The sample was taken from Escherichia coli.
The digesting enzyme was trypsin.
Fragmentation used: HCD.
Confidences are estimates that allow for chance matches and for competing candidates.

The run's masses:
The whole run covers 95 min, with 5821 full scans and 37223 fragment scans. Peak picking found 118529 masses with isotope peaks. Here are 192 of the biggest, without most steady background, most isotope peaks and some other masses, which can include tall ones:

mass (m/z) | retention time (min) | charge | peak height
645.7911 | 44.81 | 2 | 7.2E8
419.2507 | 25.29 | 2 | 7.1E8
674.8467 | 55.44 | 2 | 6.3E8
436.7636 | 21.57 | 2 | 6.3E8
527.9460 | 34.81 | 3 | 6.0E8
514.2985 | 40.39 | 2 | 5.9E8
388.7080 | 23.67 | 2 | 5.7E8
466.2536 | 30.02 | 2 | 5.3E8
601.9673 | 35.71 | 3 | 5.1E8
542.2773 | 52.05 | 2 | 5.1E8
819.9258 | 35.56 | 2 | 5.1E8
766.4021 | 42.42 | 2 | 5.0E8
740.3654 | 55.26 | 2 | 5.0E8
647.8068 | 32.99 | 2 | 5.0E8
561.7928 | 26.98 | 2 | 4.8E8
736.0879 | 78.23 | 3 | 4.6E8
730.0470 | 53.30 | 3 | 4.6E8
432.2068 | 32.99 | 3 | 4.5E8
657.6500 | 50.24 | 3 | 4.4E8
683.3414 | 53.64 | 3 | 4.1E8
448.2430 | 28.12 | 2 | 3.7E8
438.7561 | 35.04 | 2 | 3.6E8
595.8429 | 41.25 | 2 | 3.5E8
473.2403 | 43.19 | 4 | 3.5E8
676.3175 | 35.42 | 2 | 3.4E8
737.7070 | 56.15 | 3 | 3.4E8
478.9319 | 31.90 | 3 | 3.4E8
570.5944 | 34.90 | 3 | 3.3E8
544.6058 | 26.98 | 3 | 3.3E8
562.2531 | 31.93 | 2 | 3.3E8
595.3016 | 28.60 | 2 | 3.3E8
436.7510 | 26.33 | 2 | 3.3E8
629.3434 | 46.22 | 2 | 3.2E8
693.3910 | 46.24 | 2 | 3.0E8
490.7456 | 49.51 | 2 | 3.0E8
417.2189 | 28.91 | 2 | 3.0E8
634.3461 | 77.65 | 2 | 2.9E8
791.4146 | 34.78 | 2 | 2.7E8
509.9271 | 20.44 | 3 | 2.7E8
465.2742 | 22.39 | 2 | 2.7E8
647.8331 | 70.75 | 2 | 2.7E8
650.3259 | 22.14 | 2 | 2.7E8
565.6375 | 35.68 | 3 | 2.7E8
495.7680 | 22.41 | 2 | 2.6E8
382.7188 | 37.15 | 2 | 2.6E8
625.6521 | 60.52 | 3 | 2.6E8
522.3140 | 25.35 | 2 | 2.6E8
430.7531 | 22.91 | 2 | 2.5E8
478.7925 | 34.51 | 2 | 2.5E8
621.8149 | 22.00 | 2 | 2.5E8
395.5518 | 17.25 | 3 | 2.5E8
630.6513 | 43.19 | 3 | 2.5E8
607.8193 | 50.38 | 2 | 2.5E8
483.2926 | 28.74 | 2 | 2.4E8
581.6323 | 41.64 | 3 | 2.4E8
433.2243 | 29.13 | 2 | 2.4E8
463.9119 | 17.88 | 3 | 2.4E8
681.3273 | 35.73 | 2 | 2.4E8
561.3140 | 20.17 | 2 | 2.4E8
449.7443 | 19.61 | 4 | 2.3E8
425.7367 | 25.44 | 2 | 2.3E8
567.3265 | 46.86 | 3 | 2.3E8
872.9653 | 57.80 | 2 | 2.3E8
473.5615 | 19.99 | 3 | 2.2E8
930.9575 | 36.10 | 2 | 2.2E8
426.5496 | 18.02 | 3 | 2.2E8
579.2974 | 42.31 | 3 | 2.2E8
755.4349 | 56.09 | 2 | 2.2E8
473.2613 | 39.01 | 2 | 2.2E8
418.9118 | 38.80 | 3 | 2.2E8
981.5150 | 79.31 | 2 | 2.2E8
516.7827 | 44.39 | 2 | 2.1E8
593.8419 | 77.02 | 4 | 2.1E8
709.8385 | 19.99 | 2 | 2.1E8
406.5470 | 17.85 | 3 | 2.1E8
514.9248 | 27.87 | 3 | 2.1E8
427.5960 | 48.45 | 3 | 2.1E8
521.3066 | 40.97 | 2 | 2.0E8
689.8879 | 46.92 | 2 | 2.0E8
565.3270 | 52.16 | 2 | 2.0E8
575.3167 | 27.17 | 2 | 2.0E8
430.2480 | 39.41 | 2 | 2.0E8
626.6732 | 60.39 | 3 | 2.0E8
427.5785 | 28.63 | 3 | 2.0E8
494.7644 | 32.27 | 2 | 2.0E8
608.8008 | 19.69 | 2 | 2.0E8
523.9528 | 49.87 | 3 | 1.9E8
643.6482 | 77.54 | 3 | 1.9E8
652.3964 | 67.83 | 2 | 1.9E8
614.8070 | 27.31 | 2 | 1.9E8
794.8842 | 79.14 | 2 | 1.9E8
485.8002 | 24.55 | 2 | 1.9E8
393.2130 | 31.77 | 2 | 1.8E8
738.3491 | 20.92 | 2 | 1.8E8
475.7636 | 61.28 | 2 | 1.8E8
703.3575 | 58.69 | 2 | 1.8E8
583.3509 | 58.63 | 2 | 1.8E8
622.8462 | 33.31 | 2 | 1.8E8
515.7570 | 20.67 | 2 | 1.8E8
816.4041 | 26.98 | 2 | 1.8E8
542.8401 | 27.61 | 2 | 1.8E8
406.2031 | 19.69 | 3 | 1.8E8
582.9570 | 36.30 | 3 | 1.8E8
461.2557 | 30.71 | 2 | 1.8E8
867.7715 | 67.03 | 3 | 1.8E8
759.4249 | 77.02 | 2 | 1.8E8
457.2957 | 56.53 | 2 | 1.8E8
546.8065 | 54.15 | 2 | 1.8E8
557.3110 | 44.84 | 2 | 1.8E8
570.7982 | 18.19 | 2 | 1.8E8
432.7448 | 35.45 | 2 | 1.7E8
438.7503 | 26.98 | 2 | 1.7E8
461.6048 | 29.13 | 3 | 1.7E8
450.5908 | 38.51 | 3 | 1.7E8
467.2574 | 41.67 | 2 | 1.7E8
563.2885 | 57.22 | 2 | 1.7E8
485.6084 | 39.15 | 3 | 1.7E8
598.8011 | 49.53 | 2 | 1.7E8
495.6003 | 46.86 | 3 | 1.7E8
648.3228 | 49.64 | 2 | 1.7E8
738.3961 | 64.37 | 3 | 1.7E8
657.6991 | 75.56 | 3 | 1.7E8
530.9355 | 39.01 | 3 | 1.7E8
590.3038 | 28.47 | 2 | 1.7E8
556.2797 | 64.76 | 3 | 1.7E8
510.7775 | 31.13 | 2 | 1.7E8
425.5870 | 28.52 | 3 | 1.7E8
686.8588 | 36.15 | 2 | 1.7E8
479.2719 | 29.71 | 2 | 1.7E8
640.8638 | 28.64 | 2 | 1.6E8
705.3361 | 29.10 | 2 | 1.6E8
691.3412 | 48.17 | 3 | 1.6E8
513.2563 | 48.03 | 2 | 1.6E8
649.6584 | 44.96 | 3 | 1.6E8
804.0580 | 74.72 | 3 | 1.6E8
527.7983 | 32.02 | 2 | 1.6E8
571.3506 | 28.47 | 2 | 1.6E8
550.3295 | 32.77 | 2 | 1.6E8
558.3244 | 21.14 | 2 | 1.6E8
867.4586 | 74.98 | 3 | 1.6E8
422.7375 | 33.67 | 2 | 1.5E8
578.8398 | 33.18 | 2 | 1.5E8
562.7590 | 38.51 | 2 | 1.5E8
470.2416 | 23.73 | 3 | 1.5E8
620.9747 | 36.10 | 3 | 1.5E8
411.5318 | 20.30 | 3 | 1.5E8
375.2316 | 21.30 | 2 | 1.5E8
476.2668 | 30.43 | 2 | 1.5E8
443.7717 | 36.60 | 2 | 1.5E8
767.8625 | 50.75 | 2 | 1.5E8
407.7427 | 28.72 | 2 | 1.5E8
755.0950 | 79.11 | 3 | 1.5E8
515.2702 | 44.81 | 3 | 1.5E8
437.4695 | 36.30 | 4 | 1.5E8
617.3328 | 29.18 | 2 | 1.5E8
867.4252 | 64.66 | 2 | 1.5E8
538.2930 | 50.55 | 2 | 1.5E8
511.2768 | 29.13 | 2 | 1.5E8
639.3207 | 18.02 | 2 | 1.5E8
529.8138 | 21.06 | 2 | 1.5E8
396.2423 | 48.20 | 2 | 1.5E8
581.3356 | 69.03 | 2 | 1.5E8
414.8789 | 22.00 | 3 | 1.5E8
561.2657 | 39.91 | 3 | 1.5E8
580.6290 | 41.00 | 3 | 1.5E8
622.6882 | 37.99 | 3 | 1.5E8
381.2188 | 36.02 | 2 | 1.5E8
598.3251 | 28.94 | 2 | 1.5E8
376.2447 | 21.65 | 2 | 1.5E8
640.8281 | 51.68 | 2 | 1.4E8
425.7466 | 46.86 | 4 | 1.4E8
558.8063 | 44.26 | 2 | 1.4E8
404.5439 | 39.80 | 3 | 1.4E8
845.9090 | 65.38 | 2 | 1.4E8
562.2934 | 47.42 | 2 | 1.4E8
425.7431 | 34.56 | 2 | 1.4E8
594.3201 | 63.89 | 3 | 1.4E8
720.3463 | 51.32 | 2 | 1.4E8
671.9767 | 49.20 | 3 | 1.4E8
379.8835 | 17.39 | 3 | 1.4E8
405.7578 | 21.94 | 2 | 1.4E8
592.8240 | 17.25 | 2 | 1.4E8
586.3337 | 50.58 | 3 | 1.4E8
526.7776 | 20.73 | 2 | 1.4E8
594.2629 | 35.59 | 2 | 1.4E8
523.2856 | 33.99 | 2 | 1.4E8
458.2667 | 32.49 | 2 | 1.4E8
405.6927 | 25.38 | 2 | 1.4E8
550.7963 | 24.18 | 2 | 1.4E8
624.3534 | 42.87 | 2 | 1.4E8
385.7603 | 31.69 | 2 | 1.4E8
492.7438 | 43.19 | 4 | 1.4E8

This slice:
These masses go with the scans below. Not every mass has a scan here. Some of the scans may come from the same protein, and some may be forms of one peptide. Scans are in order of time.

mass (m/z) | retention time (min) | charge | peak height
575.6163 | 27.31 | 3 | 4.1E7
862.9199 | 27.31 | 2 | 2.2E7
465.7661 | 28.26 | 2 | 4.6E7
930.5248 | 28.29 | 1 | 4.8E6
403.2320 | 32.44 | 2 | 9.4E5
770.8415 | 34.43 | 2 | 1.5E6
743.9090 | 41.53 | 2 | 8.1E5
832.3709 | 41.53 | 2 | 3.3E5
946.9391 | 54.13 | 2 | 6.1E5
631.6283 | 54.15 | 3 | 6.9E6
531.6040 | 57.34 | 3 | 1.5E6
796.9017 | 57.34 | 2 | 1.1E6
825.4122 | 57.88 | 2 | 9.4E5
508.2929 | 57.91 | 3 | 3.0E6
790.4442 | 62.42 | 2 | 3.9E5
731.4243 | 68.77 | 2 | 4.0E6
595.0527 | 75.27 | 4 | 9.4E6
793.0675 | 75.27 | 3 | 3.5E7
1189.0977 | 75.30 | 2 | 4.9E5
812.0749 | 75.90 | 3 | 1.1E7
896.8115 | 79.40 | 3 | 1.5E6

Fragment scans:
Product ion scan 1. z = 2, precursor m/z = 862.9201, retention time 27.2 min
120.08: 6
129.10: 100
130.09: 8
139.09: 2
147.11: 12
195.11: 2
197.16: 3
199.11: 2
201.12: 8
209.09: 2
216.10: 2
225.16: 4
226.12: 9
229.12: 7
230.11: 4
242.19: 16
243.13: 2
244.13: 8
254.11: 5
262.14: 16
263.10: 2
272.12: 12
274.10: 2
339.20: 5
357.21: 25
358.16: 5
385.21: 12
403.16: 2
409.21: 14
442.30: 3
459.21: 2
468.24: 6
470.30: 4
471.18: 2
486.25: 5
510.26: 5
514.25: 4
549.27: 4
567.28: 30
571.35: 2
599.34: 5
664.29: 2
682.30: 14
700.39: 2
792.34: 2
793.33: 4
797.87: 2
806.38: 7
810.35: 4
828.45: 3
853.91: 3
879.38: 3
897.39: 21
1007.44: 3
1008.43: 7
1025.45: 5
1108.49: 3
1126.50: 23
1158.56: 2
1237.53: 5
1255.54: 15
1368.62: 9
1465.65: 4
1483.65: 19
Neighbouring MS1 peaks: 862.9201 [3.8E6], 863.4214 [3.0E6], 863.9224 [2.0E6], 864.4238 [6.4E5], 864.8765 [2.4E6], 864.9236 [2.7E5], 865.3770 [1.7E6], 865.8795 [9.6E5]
Plausible peptides:
1. LKDLETQSQDGTFDK | 99%
Source protein: Small ribosomal subunit protein uS2 (rpsB, P0A7V2)
Peak annotations:
129.10  y1-H2O+
567.28  y5+
357.21  b3+
1126.50  y10+
897.39  y8+
1483.65  y13+
262.14  y2+
242.19  b2+
1255.54  y11+
682.30  y6+
409.21  y3+
147.11  y1+
1368.62  y12+
130.09  y1-NH3+
244.13  y2-H2O+
201.12  int. DL-CO
229.12  int. DL
806.38  y14++
1008.43  y9-NH3+
120.08  Imm-F
599.34  b5+
339.20  b3-H2O+
1025.45  y9+
358.16  int. DLE
486.25  int. KDLE
1237.53  y11-H2O+
510.26  y4+
470.30  b4+
225.16  b2-NH3+
230.11  int. TQ
1465.65  y13-H2O+
549.27  y5-H2O+
442.30  a4+
879.38  y8-H2O+
1007.44  y9-H2O+
853.91  prec-H2O++
1108.49  y10-H2O+
828.45  b7+
1158.56  b10+
459.21  int. DLET
274.10  int. DGT
216.10  int. QS
243.13  int. LE
700.39  b6+
664.29  y6-H2O+
797.87  y14-NH3++
571.35  a5+
263.10  int. FD

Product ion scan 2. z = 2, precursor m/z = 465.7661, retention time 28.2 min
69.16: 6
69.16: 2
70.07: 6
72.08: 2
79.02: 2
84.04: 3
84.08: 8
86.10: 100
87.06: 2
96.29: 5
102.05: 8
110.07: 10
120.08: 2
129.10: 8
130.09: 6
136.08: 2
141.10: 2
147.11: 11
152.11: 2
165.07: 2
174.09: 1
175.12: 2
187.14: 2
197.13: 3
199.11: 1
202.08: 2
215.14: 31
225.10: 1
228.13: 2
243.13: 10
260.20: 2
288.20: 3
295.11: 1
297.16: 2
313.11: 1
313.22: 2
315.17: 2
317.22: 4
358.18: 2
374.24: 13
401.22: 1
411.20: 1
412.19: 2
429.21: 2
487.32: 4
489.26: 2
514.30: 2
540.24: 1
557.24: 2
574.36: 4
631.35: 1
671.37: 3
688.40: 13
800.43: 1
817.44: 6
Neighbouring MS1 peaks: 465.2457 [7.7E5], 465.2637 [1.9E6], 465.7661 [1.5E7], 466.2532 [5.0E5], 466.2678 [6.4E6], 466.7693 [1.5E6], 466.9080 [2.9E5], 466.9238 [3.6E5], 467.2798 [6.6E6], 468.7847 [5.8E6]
Plausible peptides:
1. LENSLGGIK | 99%
Source protein: Small ribosomal subunit protein uS2 (rpsB, P0A7V2)
Peak annotations:
86.10  Imm-L/I
215.14  a2+
688.40  y7+
374.24  y4+
147.11  y1+
243.13  b2+
129.10  y1-H2O+
84.08  Imm-K-NH3
102.05  Imm-E
130.09  y1-NH3+
817.44  y8+
317.22  y3+
574.36  y6+
487.32  y5+
84.04  Imm-E-H2O
671.37  y7-NH3+
202.08  int. NS
228.13  int. LGG
260.20  y2+
87.06  Imm-N
315.17  int. NSL
297.16  int. NSL-H2O
174.09  int. NS-CO

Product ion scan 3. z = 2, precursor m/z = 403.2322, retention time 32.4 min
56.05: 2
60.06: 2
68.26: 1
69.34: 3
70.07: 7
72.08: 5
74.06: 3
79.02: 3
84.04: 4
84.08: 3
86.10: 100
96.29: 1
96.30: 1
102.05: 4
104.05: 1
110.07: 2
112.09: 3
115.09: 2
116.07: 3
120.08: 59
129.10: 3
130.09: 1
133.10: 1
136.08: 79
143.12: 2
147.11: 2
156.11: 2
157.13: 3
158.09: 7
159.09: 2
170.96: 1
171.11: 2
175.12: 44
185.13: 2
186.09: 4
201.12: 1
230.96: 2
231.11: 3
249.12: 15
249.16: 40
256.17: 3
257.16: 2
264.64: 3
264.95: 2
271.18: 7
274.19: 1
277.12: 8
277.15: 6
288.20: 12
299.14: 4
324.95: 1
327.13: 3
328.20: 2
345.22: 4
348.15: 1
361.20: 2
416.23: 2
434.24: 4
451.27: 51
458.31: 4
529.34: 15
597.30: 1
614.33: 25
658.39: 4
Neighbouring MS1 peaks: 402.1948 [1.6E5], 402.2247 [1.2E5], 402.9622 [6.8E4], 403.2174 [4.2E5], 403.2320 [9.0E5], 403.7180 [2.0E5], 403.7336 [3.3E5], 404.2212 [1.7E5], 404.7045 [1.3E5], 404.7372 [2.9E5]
Plausible peptides:
1. FEAIAVR | 99%
Source protein: D-erythrose-4-phosphate dehydrogenase (epd, P0A9B8)
Peak annotations:
86.10  Imm-L/I
120.08  Imm-F
175.12  y1+
529.34  y5+
249.12  a2+
277.12  b2+
158.09  y1-NH3+
72.08  Imm-V
345.22  y3+
84.04  Imm-E-H2O
102.05  Imm-E
458.31  y4+
658.39  y6+
112.09  Imm-R-NH3
256.17  int. AIA
157.13  int. AI-CO
185.13  int. AI
257.16  y2-NH3+
328.20  y3-NH3+
143.12  int. AV-CO
171.11  int. AV
274.19  y2+
348.15  b3+

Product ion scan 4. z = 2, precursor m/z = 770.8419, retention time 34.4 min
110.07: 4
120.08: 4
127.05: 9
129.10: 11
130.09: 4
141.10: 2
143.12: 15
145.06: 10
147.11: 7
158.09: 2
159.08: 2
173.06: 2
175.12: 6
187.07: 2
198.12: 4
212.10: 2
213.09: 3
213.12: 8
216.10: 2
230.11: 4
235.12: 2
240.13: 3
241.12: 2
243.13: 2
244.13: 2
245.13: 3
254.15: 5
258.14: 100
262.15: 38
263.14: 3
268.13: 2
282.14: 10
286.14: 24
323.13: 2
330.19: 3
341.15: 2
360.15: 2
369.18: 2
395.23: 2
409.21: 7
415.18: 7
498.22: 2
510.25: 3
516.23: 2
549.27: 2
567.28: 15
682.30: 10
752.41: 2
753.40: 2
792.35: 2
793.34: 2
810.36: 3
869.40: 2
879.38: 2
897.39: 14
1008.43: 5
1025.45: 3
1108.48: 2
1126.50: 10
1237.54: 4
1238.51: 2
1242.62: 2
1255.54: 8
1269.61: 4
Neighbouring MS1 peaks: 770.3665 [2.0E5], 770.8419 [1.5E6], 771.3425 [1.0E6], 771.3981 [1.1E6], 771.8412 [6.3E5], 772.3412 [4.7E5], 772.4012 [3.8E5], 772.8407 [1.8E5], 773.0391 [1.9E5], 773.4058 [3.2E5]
Relative to scan 1, this peptide measures about 184.16 Da lighter. Shared peaks include that scan's y3+, y4+, y5+, y6+, y8+, y9+, y10+ and y11+. Shifted by that mass: that scan's b3+ to 173.06 (b1+ here), b4+ to 286.14 (b2+ here), b5+ to 415.18 (b3+ here), b6+ to 516.23 (b4+ here).
Plausible peptides:
1. [Carbamidomethyl]-DLETQSQDGTFDK | 80%
2. D[Carbamidomethyl]LETQSQDGTFDK | 10%
Too few site-determining ions to place the modification firmly.
Source protein: Small ribosomal subunit protein uS2 (rpsB, P0A7V2)
Peak annotations for the leading candidate:
258.14  a2+
286.14  b2+
567.28  y5+
897.39  y8+
129.10  y1-H2O+
145.06  a1+
682.30  y6+
1126.50  y10+
1255.54  y11+
409.21  y3+
415.18  b3+
147.11  y1+
1008.43  y9-NH3+
120.08  Imm-F
130.09  y1-NH3+
230.11  int. TQ
510.25  y4+
1025.45  y9+
810.36  y7+
243.13  int. LE
173.06  b1+
793.34  y7-NH3+
549.27  y5-H2O+
216.10  int. QS
159.08  int. GT
498.22  b4-H2O+
879.38  y8-H2O+
268.13  b2-H2O+
516.23  b4+
792.35  y7-H2O+
1108.48  y10-H2O+
212.10  int. TQ-H2O
1238.51  y11-NH3+
244.13  y2-H2O+

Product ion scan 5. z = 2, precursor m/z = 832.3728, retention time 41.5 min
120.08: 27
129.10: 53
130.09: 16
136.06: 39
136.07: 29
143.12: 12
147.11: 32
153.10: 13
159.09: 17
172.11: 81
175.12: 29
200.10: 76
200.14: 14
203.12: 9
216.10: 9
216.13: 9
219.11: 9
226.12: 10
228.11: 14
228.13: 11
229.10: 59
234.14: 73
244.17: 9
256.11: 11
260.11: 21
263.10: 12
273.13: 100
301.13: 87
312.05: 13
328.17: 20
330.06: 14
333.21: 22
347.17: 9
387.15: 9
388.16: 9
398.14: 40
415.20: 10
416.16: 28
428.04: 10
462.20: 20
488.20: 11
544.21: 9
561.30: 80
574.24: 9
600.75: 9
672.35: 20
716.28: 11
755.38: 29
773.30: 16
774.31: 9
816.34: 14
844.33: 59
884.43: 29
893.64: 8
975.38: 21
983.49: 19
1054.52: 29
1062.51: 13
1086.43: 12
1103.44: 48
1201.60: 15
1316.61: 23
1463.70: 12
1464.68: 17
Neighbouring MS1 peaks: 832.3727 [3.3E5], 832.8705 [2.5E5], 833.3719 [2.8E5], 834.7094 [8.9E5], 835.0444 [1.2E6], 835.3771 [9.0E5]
Plausible peptides:
1. HYDWNGAMQPMVSK | 99%
Source protein: Penicillin-binding protein activator LpoB (lpoB, P0AB39)
Peak annotations:
273.13  a2+
301.13  b2+
561.30  y5+
234.14  y2+
229.10  int. PM
844.33  b7+
129.10  y1-H2O+
1103.44  b9+
398.14  b3-H2O+
147.11  y1+
136.07  Imm-Y
416.16  b3+
333.21  y3+
260.11  int. MQ
975.38  b8+
672.35  y6-NH3+
328.17  int. PMV
159.09  Imm-W
130.09  y1-NH3+
773.30  b6+
816.34  a7+
1062.51  y10+
1086.43  b9-NH3+
488.20  b8++
716.28  b5+
415.20  int. PMVS
226.12  int. QP
216.13  y2-H2O+
388.16  a3+
600.75  b10++

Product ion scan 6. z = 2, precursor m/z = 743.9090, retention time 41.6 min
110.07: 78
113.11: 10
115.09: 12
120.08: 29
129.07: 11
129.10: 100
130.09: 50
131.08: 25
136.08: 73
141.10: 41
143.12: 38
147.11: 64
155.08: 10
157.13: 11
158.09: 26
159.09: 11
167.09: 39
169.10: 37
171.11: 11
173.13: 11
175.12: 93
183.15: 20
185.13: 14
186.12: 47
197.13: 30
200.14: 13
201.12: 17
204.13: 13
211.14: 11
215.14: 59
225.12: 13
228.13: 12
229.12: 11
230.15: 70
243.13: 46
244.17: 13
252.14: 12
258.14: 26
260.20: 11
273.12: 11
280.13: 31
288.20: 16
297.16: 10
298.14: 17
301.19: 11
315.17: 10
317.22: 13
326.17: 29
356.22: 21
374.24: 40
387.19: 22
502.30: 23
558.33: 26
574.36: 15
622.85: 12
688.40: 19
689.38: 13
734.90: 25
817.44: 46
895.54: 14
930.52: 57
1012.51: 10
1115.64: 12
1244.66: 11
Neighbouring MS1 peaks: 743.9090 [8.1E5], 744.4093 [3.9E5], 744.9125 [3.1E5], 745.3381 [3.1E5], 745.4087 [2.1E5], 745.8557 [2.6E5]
Relative to scan 2, the neutral mass is about 556.29 Da heavier. Recurring here: scan 2's y1+, y2+, y3+, y4+, y6+, y7+ and y8+.
Plausible peptides:
1. ELEK[Carbamidomethyl]LENSLGGIK | 75%
Source protein: Small ribosomal subunit protein uS2 (rpsB, P0A7V2), if the peptide is right
Peak annotations:
129.10  y1-H2O+
147.11  y1+
215.14  a2+
930.52  y9+
130.09  y1-NH3+
243.13  b2+
817.44  y8+
374.24  y4+
558.33  y10++
258.14  int. SLG
734.90  prec-H2O++
688.40  y7+
574.36  y6+
225.12  b2-H2O+
317.22  y3+
622.85  y11++
1115.64  y10+
228.13  int. LGG
260.20  y2+
315.17  int. NSL
297.16  int. NSL-H2O

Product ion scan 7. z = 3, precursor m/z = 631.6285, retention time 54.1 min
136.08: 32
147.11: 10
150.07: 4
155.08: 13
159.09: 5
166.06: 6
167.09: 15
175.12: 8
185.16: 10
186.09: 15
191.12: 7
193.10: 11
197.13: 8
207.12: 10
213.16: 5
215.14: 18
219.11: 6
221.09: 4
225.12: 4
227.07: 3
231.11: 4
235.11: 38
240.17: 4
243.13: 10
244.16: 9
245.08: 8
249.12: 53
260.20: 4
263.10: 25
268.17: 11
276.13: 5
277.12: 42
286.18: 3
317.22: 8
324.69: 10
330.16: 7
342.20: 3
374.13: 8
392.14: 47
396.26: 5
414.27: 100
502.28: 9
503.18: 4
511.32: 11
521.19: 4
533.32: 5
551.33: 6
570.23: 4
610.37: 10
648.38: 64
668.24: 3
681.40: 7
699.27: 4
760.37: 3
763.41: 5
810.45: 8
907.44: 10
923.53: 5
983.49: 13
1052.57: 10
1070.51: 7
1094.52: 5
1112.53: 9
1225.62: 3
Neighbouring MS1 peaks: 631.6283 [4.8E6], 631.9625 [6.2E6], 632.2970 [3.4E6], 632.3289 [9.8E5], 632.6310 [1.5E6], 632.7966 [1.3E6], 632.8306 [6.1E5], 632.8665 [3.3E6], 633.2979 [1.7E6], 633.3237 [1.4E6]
Plausible peptides:
1. FEDFEIEGYDPHPGIK | 99%
Source protein: Thymidylate synthase (thyA, P0A886)
Peak annotations:
414.27  y4+
648.38  y6+
249.12  a2+
392.14  b3+
277.12  b2+
235.11  int. DF-CO
136.08  Imm-Y
263.10  int. DF
215.14  int. EI-CO
983.49  y9+
155.08  int. PG
268.17  int. PGI
193.10  int. GY-CO
147.11  y1+
324.69  y6++
243.13  int. EI
1112.53  y10+
502.28  int. PHPGI
374.13  b3-H2O+
245.08  int. ED
317.22  y3+
551.33  y5+
763.41  y7+
1094.52  y10-H2O+
396.26  y4-H2O+
521.19  int. EDFE
260.20  y2+
221.09  int. GY
225.12  int. EI-H2O
1225.62  y11+
227.07  int. ED-H2O

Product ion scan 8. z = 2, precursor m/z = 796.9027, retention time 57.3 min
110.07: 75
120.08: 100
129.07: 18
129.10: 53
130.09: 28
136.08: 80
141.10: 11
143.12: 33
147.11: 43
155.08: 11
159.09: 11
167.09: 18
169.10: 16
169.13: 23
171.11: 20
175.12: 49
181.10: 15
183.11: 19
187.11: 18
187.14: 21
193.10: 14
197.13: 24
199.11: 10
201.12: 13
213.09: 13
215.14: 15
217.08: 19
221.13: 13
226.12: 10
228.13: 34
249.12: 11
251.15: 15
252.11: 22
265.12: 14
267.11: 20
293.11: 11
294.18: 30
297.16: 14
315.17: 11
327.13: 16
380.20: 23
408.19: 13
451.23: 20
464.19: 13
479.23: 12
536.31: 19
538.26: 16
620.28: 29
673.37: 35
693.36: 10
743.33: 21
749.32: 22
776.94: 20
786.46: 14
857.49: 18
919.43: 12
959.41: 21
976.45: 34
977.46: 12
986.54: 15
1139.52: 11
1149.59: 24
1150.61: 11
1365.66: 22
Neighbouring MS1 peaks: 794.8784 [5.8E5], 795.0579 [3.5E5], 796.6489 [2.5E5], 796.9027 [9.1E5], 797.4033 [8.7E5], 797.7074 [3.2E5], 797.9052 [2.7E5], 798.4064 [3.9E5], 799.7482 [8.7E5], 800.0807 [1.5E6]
Plausible peptides:
1. GAVSEYEALHEIFK | 99%
Source protein: Ribonuclease T (rnt, P66682)
Peak annotations:
120.08  Imm-F
136.08  Imm-Y
110.07  Imm-H
129.10  y1-H2O+
147.11  y1+
673.37  y5+
228.13  b3+
143.12  int. AV-CO
294.18  y2+
130.09  y1-NH3+
1149.59  y9+
1365.66  y11+
451.23  int. EALH
171.11  int. AV
267.11  int. HE
217.08  int. SE
536.31  y4+
857.49  y7+
129.07  b2+
187.11  int. VS
169.10  int. VS-H2O
251.15  int. LH
265.12  int. EY-CO
786.46  y6+
297.16  b4-H2O+
315.17  b4+
293.11  int. EY

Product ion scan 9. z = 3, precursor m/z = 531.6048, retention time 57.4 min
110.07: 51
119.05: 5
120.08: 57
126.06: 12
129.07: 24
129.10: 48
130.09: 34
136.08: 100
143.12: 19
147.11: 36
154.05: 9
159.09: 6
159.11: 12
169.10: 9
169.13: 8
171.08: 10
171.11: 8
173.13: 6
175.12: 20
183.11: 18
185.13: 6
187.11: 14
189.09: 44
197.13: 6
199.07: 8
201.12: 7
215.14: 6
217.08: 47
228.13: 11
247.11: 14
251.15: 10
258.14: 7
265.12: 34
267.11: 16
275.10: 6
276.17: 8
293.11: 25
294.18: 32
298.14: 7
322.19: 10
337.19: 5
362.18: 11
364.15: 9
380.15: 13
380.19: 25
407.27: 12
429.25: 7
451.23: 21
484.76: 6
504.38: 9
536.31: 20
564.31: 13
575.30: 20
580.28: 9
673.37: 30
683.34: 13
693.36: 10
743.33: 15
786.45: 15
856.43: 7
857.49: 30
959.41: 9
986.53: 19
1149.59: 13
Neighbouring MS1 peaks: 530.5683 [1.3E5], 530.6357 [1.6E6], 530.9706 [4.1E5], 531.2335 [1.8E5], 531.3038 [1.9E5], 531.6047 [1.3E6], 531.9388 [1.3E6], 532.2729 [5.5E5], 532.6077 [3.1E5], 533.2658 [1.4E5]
Same neutral mass as scan 8, in a different charge state and at about the same time. Recurring here: that scan's b3+, y1+, y2+, y4+, y5+, y6+, y7+ and y9+.
Plausible peptides:
1. GAVSEYEALHEIFK | 99%
Source protein: Ribonuclease T (rnt, P66682)
Peak annotations:
136.08  Imm-Y
120.08  Imm-F
110.07  Imm-H
129.10  y1-H2O+
217.08  int. SE
189.09  int. SE-CO
147.11  y1+
265.12  int. EY-CO
130.09  y1-NH3+
294.18  y2+
673.37  y5+
857.49  y7+
293.11  int. EY
380.19  int. LHE
129.07  b2+
451.23  int. EALH
536.31  y4+
575.30  y9++
986.53  y8+
143.12  int. AV-CO
267.11  int. HE
786.45  y6+
187.11  int. VS
1149.59  y9+
683.34  y11++
380.15  int. SEY
407.27  y3+
159.11  int. VS-CO
362.18  int. LHE-H2O
228.13  b3+
251.15  int. LH
322.19  int. ALH
364.15  int. YEA
169.10  int. VS-H2O
276.17  y2-H2O+
199.07  int. SE-H2O
171.11  int. AV
258.14  int. AVS
429.25  y7++
275.10  int. EY-H2O
484.76  y8-H2O++
185.13  int. AL
337.19  y5++

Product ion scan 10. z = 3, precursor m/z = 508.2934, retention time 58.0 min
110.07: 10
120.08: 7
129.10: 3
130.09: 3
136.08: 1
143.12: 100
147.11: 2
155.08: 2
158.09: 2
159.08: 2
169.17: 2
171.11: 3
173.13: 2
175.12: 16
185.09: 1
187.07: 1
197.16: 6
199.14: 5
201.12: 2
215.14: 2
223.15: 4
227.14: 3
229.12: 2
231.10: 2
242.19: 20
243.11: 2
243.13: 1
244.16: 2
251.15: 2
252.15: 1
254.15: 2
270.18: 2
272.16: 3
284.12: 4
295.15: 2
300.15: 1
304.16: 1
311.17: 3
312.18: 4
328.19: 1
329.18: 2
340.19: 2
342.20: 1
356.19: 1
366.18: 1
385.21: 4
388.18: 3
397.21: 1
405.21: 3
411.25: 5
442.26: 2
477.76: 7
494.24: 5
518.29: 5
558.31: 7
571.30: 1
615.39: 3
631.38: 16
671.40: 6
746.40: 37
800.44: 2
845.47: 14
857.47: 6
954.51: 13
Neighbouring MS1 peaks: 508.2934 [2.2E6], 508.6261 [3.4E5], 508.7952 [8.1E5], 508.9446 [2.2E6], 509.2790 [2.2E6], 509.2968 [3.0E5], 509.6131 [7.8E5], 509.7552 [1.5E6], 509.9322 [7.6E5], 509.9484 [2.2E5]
Plausible peptides:
1. HIDQITTVLNQLK | 90%
Source protein: Thymidylate synthase (thyA, P0A886)
Peak annotations:
242.19  y2-H2O+
110.07  Imm-H
494.24  b4+
223.15  a2+
405.21  b7++
615.39  y5+
130.09  y1-NH3+
129.10  y1-H2O+
251.15  b2+
147.11  y1+
304.16  b5++
366.18  b3+

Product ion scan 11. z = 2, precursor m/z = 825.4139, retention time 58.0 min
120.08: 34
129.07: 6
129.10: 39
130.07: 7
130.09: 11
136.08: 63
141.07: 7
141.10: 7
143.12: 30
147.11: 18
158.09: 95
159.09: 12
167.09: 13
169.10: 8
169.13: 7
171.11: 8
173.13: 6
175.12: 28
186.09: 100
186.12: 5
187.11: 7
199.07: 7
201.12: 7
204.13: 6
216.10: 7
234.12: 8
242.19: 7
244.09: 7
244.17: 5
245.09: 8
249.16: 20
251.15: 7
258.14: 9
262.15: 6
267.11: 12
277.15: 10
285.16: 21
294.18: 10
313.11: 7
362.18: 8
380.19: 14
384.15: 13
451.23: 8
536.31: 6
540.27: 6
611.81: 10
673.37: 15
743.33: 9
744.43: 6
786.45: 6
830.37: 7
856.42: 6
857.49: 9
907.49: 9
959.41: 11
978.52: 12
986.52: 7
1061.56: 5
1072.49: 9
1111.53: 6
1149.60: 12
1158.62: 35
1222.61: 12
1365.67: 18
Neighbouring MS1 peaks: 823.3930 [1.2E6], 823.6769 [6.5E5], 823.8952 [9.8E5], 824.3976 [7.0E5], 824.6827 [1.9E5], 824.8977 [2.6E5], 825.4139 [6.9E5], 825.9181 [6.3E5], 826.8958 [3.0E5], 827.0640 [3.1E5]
Relative to scan 9, the neutral mass is about 57.02 Da heavier. Shared peaks include that scan's y1+, y2+, y4+, y5+, y6+, y7+, y8+ and y9+. Shifted by that mass: that scan's b2+ to 186.09, b3+ to 285.16.
Plausible peptides:
1. [Carbamidomethyl]-GAVSEYEALHEIFK | 65%
Source protein: Ribonuclease T (rnt, P66682), if the peptide is right
Peak annotations:
186.09  b2+
158.09  a2+
136.08  Imm-Y
129.10  y1-H2O+
120.08  Imm-F
143.12  int. AV-CO
285.16  b3+
147.11  y1+
1365.67  y11+
673.37  y5+
380.19  int. LHE
267.11  int. HE
1149.60  y9+
130.09  y1-NH3+
294.18  y2+
277.15  y2-NH3+
258.14  int. AVS
857.49  y7+
169.10  int. VS-H2O
451.23  int. EALH
171.11  int. AV
362.18  int. LHE-H2O
986.52  y8+
187.11  int. VS
251.15  int. LH
536.31  y4+
786.45  y6+

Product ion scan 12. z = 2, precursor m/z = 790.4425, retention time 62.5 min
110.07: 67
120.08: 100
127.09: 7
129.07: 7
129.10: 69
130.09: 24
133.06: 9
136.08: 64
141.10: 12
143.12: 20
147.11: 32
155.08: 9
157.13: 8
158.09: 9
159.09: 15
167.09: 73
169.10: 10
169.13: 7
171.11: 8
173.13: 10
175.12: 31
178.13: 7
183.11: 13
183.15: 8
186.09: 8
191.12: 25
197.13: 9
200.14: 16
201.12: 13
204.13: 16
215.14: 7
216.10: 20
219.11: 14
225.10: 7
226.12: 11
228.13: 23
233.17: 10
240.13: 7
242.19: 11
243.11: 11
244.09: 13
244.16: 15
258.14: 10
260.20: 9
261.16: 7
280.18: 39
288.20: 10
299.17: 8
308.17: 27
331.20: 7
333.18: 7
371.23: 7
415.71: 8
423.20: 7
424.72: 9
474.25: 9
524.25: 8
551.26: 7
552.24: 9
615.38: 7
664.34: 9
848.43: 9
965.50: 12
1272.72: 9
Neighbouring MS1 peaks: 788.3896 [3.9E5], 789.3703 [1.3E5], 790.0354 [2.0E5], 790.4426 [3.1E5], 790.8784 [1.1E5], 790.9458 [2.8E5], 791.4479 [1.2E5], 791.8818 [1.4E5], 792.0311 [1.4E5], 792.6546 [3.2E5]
Plausible peptides:
1. [Carbamidomethyl]-HIDQITTVLNQLK | 45%
2. H[Carbamidomethyl]IDQITTVLNQLK | 25%
Too few site-determining ions to place the modification firmly.
Source protein: Thymidylate synthase (thyA, P0A886), if the peptide is right
Peak annotations for the leading candidate:
167.09  a1+
129.10  y1-H2O+
110.07  Imm-H
280.18  a2+
147.11  y1+
308.17  b2+
130.09  y1-NH3+
965.50  b8+
242.19  y2-H2O+
848.43  b7-H2O+
424.72  b7-H2O++
260.20  y2+
474.25  b8-H2O++
1272.72  y11+
664.34  b5+
371.23  y3-NH3+
551.26  b4+
423.20  b3+
615.38  y5+

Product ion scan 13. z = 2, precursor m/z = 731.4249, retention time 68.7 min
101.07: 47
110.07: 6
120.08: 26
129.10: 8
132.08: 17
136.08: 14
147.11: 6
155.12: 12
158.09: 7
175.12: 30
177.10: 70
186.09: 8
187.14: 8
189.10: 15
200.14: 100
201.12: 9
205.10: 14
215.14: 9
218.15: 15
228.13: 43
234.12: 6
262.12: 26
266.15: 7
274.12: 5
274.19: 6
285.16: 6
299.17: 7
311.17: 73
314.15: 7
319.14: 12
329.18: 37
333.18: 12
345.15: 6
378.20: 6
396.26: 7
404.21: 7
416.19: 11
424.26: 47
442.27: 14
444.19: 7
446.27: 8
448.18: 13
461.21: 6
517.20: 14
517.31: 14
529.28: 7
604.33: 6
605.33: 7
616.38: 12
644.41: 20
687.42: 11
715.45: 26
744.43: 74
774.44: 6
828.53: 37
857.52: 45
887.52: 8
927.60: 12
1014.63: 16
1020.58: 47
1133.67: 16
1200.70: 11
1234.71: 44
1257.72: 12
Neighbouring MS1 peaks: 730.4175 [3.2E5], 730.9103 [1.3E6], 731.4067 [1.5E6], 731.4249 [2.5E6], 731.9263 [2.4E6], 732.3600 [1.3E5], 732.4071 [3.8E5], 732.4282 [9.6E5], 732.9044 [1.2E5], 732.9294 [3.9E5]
Plausible peptides:
1. [Carbamidomethyl]-AVTLYLGAVAATVR | 70%
Source protein: Small ribosomal subunit protein uS2 (rpsB, P0A7V2), if the peptide is right
Peak annotations:
200.14  a2+
744.43  y8+
311.17  b3-H2O+
424.26  b4-H2O+
101.07  a1+
1020.58  y10+
857.52  y9+
1234.71  y12+
228.13  b2+
329.18  b3+
175.12  y1+
1133.67  y11+
442.27  b4+
517.31  y5+
136.08  Imm-Y
616.38  y6+
687.42  y7+
215.14  int. TL
201.12  int. VT
187.14  int. TL-CO
446.27  y4+
158.09  y1-NH3+
605.33  b5+
299.17  int. GAVA
274.19  y2+
378.20  int. TLY

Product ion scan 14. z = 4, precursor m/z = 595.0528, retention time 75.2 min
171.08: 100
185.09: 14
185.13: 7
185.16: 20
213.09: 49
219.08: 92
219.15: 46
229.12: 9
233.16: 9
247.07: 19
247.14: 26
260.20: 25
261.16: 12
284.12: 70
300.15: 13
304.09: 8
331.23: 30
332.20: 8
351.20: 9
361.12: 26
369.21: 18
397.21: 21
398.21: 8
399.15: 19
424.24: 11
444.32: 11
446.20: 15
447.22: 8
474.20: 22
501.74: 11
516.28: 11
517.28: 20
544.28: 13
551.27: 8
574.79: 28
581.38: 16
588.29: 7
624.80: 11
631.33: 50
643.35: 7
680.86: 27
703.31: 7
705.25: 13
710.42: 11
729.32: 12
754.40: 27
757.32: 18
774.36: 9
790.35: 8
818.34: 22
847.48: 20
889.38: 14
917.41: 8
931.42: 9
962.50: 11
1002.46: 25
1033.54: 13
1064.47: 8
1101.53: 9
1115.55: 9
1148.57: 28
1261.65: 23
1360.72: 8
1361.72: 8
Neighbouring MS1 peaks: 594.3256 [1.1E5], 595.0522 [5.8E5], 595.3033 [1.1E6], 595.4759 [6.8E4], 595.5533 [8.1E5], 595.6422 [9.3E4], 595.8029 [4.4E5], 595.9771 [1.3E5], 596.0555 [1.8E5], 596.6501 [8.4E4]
Plausible peptides:
1. DMGGLPDALFVIDADHEHIAIK | 99%
Source protein: Small ribosomal subunit protein uS2 (rpsB, P0A7V2)
Peak annotations:
219.08  a2+
284.12  int. PDA
631.33  y11++
213.09  int. PD
219.15  int. FV-CO
331.23  y3+
574.79  y10++
1148.57  y10+
680.86  y12++
754.40  y13++
361.12  b4+
247.14  int. FV
260.20  y2+
1261.65  y11+
474.20  b5+
397.21  int. LPDA
847.48  y7+
517.28  y9++
247.07  b2+
757.32  b8+
581.38  y5+
446.20  a5+
185.09  int. PD-CO
300.15  int. DAL
1033.54  y9+
544.28  int. PDALF
261.16  int. LF
729.32  a8+
444.32  y4+
710.42  y6+
962.50  y8+
424.24  y7++
233.16  int. LF-CO
229.12  int. ID
447.22  int. DALF
1361.72  y12+ 13C
1360.72  y12+
332.20  int. ALF
304.09  b3+
185.13  int. AL

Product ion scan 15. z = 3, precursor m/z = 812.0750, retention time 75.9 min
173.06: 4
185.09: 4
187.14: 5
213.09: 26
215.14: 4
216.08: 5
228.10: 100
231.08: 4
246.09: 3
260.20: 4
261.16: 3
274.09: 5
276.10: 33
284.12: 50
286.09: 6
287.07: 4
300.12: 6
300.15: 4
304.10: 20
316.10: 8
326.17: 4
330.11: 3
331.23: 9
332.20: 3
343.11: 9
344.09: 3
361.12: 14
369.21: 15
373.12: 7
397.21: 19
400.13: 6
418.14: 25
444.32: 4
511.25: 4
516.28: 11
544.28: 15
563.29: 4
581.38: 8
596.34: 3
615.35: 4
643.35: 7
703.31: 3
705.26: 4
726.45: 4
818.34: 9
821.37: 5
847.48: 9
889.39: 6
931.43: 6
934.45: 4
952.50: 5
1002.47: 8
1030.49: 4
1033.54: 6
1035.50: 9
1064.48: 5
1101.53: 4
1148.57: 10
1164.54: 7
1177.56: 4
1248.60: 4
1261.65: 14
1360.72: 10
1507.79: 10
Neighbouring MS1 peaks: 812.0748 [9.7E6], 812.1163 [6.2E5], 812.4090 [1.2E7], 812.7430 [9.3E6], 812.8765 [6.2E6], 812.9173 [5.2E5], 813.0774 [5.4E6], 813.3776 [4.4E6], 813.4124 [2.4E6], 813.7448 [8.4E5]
Against scan 14, this peptide measures about 57.02 Da heavier. Shared peaks include that scan's y3+, y4+, y5+, y7+, y9+, y10+, y11+ and y12+. Shifted by that mass: that scan's b2+ to 304.10, b3+ to 361.12, b4+ to 418.14.
Plausible peptides:
1. [Carbamidomethyl]-DMGGLPDALFVIDADHEHIAIK | 85%
Source protein: Small ribosomal subunit protein uS2 (rpsB, P0A7V2)
Peak annotations:
284.12  int. PDA
276.10  a2+
418.14  b4+
304.10  b2+
397.21  int. LPDA
544.28  int. PDALF
361.12  b3+
1261.65  y11+
1148.57  y10+
1360.72  y12+
1507.79  y13+
343.11  b3-H2O+
847.48  y7+
331.23  y3+
581.38  y5+
643.35  int. PDALFV
286.09  b2-H2O+
1033.54  y9+
400.13  b4-H2O+
952.50  y17++
260.20  y2+
444.32  y4+
173.06  b1+
326.17  int. LPD
300.15  int. DAL
332.20  int. ALF
246.09  int. MGG

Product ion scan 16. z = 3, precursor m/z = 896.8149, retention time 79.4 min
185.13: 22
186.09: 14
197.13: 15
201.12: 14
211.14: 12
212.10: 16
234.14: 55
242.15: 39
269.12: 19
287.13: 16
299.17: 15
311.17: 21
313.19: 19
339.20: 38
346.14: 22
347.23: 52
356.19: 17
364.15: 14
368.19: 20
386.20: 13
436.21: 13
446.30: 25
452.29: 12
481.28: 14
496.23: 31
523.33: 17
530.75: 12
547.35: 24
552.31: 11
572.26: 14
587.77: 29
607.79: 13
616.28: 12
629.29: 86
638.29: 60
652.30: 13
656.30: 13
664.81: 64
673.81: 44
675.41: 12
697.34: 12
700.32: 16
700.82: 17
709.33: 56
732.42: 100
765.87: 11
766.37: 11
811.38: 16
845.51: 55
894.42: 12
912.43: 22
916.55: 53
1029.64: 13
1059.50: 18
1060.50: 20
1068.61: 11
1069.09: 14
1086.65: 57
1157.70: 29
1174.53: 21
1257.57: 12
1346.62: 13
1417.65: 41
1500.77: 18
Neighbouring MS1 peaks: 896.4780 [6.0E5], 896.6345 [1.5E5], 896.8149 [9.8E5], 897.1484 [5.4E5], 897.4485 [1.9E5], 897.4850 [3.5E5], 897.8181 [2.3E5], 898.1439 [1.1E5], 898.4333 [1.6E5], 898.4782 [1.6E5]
Plausible peptides:
1. NPFHPFATFDTAALAGLALGQTVLSK at M+1 | 99%
Source protein: Ribonuclease T (rnt, P66682)
Peak annotations:
732.42  y7+
629.29  b11-H2O++
664.81  b12-H2O++
638.29  b11++
1086.65  y11+
709.33  b13++
234.14  y2+
845.51  y8+
916.55  y9+
347.23  y3+
673.81  b12++
1417.65  b13+
242.15  int. LAG
496.23  b4+
587.77  b10++
1157.70  y12+
446.30  y4+
547.35  y5+
912.43  b8+
185.13  int. AL
346.14  int. TFD-H2O
1174.53  b10+
1060.50  b9+ 13C
269.12  int. GQT-H2O
313.19  int. ALAG
1059.50  b9+
700.82  b13-NH3++
811.38  b7+
287.13  int. GQT
700.32  b13-H2O++
212.10  b2+
299.17  int. LGQ
201.12  int. TV
186.09  int. GQ
364.15  int. TFD
1346.62  b12+
1029.64  y10+
386.20  int. GQTV
675.41  y6+
697.34  int. PFHPFA
894.42  b8-H2O+
1257.57  b11-H2O+
766.37  b14++ 13C
765.87  b14++

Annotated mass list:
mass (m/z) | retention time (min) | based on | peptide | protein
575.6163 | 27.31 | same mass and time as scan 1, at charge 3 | LKDLETQSQDGTFDK | rpsB
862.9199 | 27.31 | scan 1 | LKDLETQSQDGTFDK | rpsB
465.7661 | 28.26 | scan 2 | LENSLGGIK | rpsB
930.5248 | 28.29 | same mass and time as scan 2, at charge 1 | LENSLGGIK | rpsB
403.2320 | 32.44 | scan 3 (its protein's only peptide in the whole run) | FEAIAVR | epd (rests on one peptide)
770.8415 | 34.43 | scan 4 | [Carbamidomethyl]-DLETQSQDGTFDK (site uncertain) | rpsB
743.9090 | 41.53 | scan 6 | ELEK[Carbamidomethyl]LENSLGGIK (uncertain) | rpsB, if the peptide is right
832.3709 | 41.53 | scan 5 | HYDWNGAMQPMVSK | lpoB
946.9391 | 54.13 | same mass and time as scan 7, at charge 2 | FEDFEIEGYDPHPGIK | thyA
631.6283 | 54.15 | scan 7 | FEDFEIEGYDPHPGIK | thyA
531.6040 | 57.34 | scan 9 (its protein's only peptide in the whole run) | GAVSEYEALHEIFK | rnt (rests on one peptide)
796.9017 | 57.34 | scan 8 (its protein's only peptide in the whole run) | GAVSEYEALHEIFK | rnt (rests on one peptide)
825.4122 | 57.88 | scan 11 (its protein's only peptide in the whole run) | [Carbamidomethyl]-GAVSEYEALHEIFK (uncertain) | rnt, if the peptide is right (rests on one peptide)
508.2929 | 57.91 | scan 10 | HIDQITTVLNQLK | thyA
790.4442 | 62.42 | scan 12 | [Carbamidomethyl]-HIDQITTVLNQLK (only a guess) | thyA, if the peptide is right
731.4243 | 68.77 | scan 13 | [Carbamidomethyl]-AVTLYLGAVAATVR (uncertain) | rpsB, if the peptide is right
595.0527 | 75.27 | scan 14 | DMGGLPDALFVIDADHEHIAIK | rpsB
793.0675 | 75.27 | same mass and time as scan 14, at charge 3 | DMGGLPDALFVIDADHEHIAIK | rpsB
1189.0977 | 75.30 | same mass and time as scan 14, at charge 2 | DMGGLPDALFVIDADHEHIAIK | rpsB
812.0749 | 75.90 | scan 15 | [Carbamidomethyl]-DMGGLPDALFVIDADHEHIAIK | rpsB
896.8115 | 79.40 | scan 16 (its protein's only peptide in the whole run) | NPFHPFATFDTAALAGLALGQTVLSK at M+1 | rnt (rests on one peptide)

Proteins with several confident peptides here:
- Scans 1, 2, 4, 14 and 15: 4 peptides of Small ribosomal subunit protein uS2 (rpsB, P0A7V2). These scans cover residues 114-128 and 144-174 of its 241 residues. Scans 6 and 13 may belong here too.
- Scans 7 and 10: 2 peptides of Thymidylate synthase (thyA, P0A886). These scans cover residues 108-120 and 244-259 of its 264 residues. Scan 12 may belong here too.
- Scans 8, 9 and 16: 2 peptides of Ribonuclease T (rnt, P66682). These scans cover residues 88-101 and 141-166 of its 215 residues. Scan 11 may belong here too.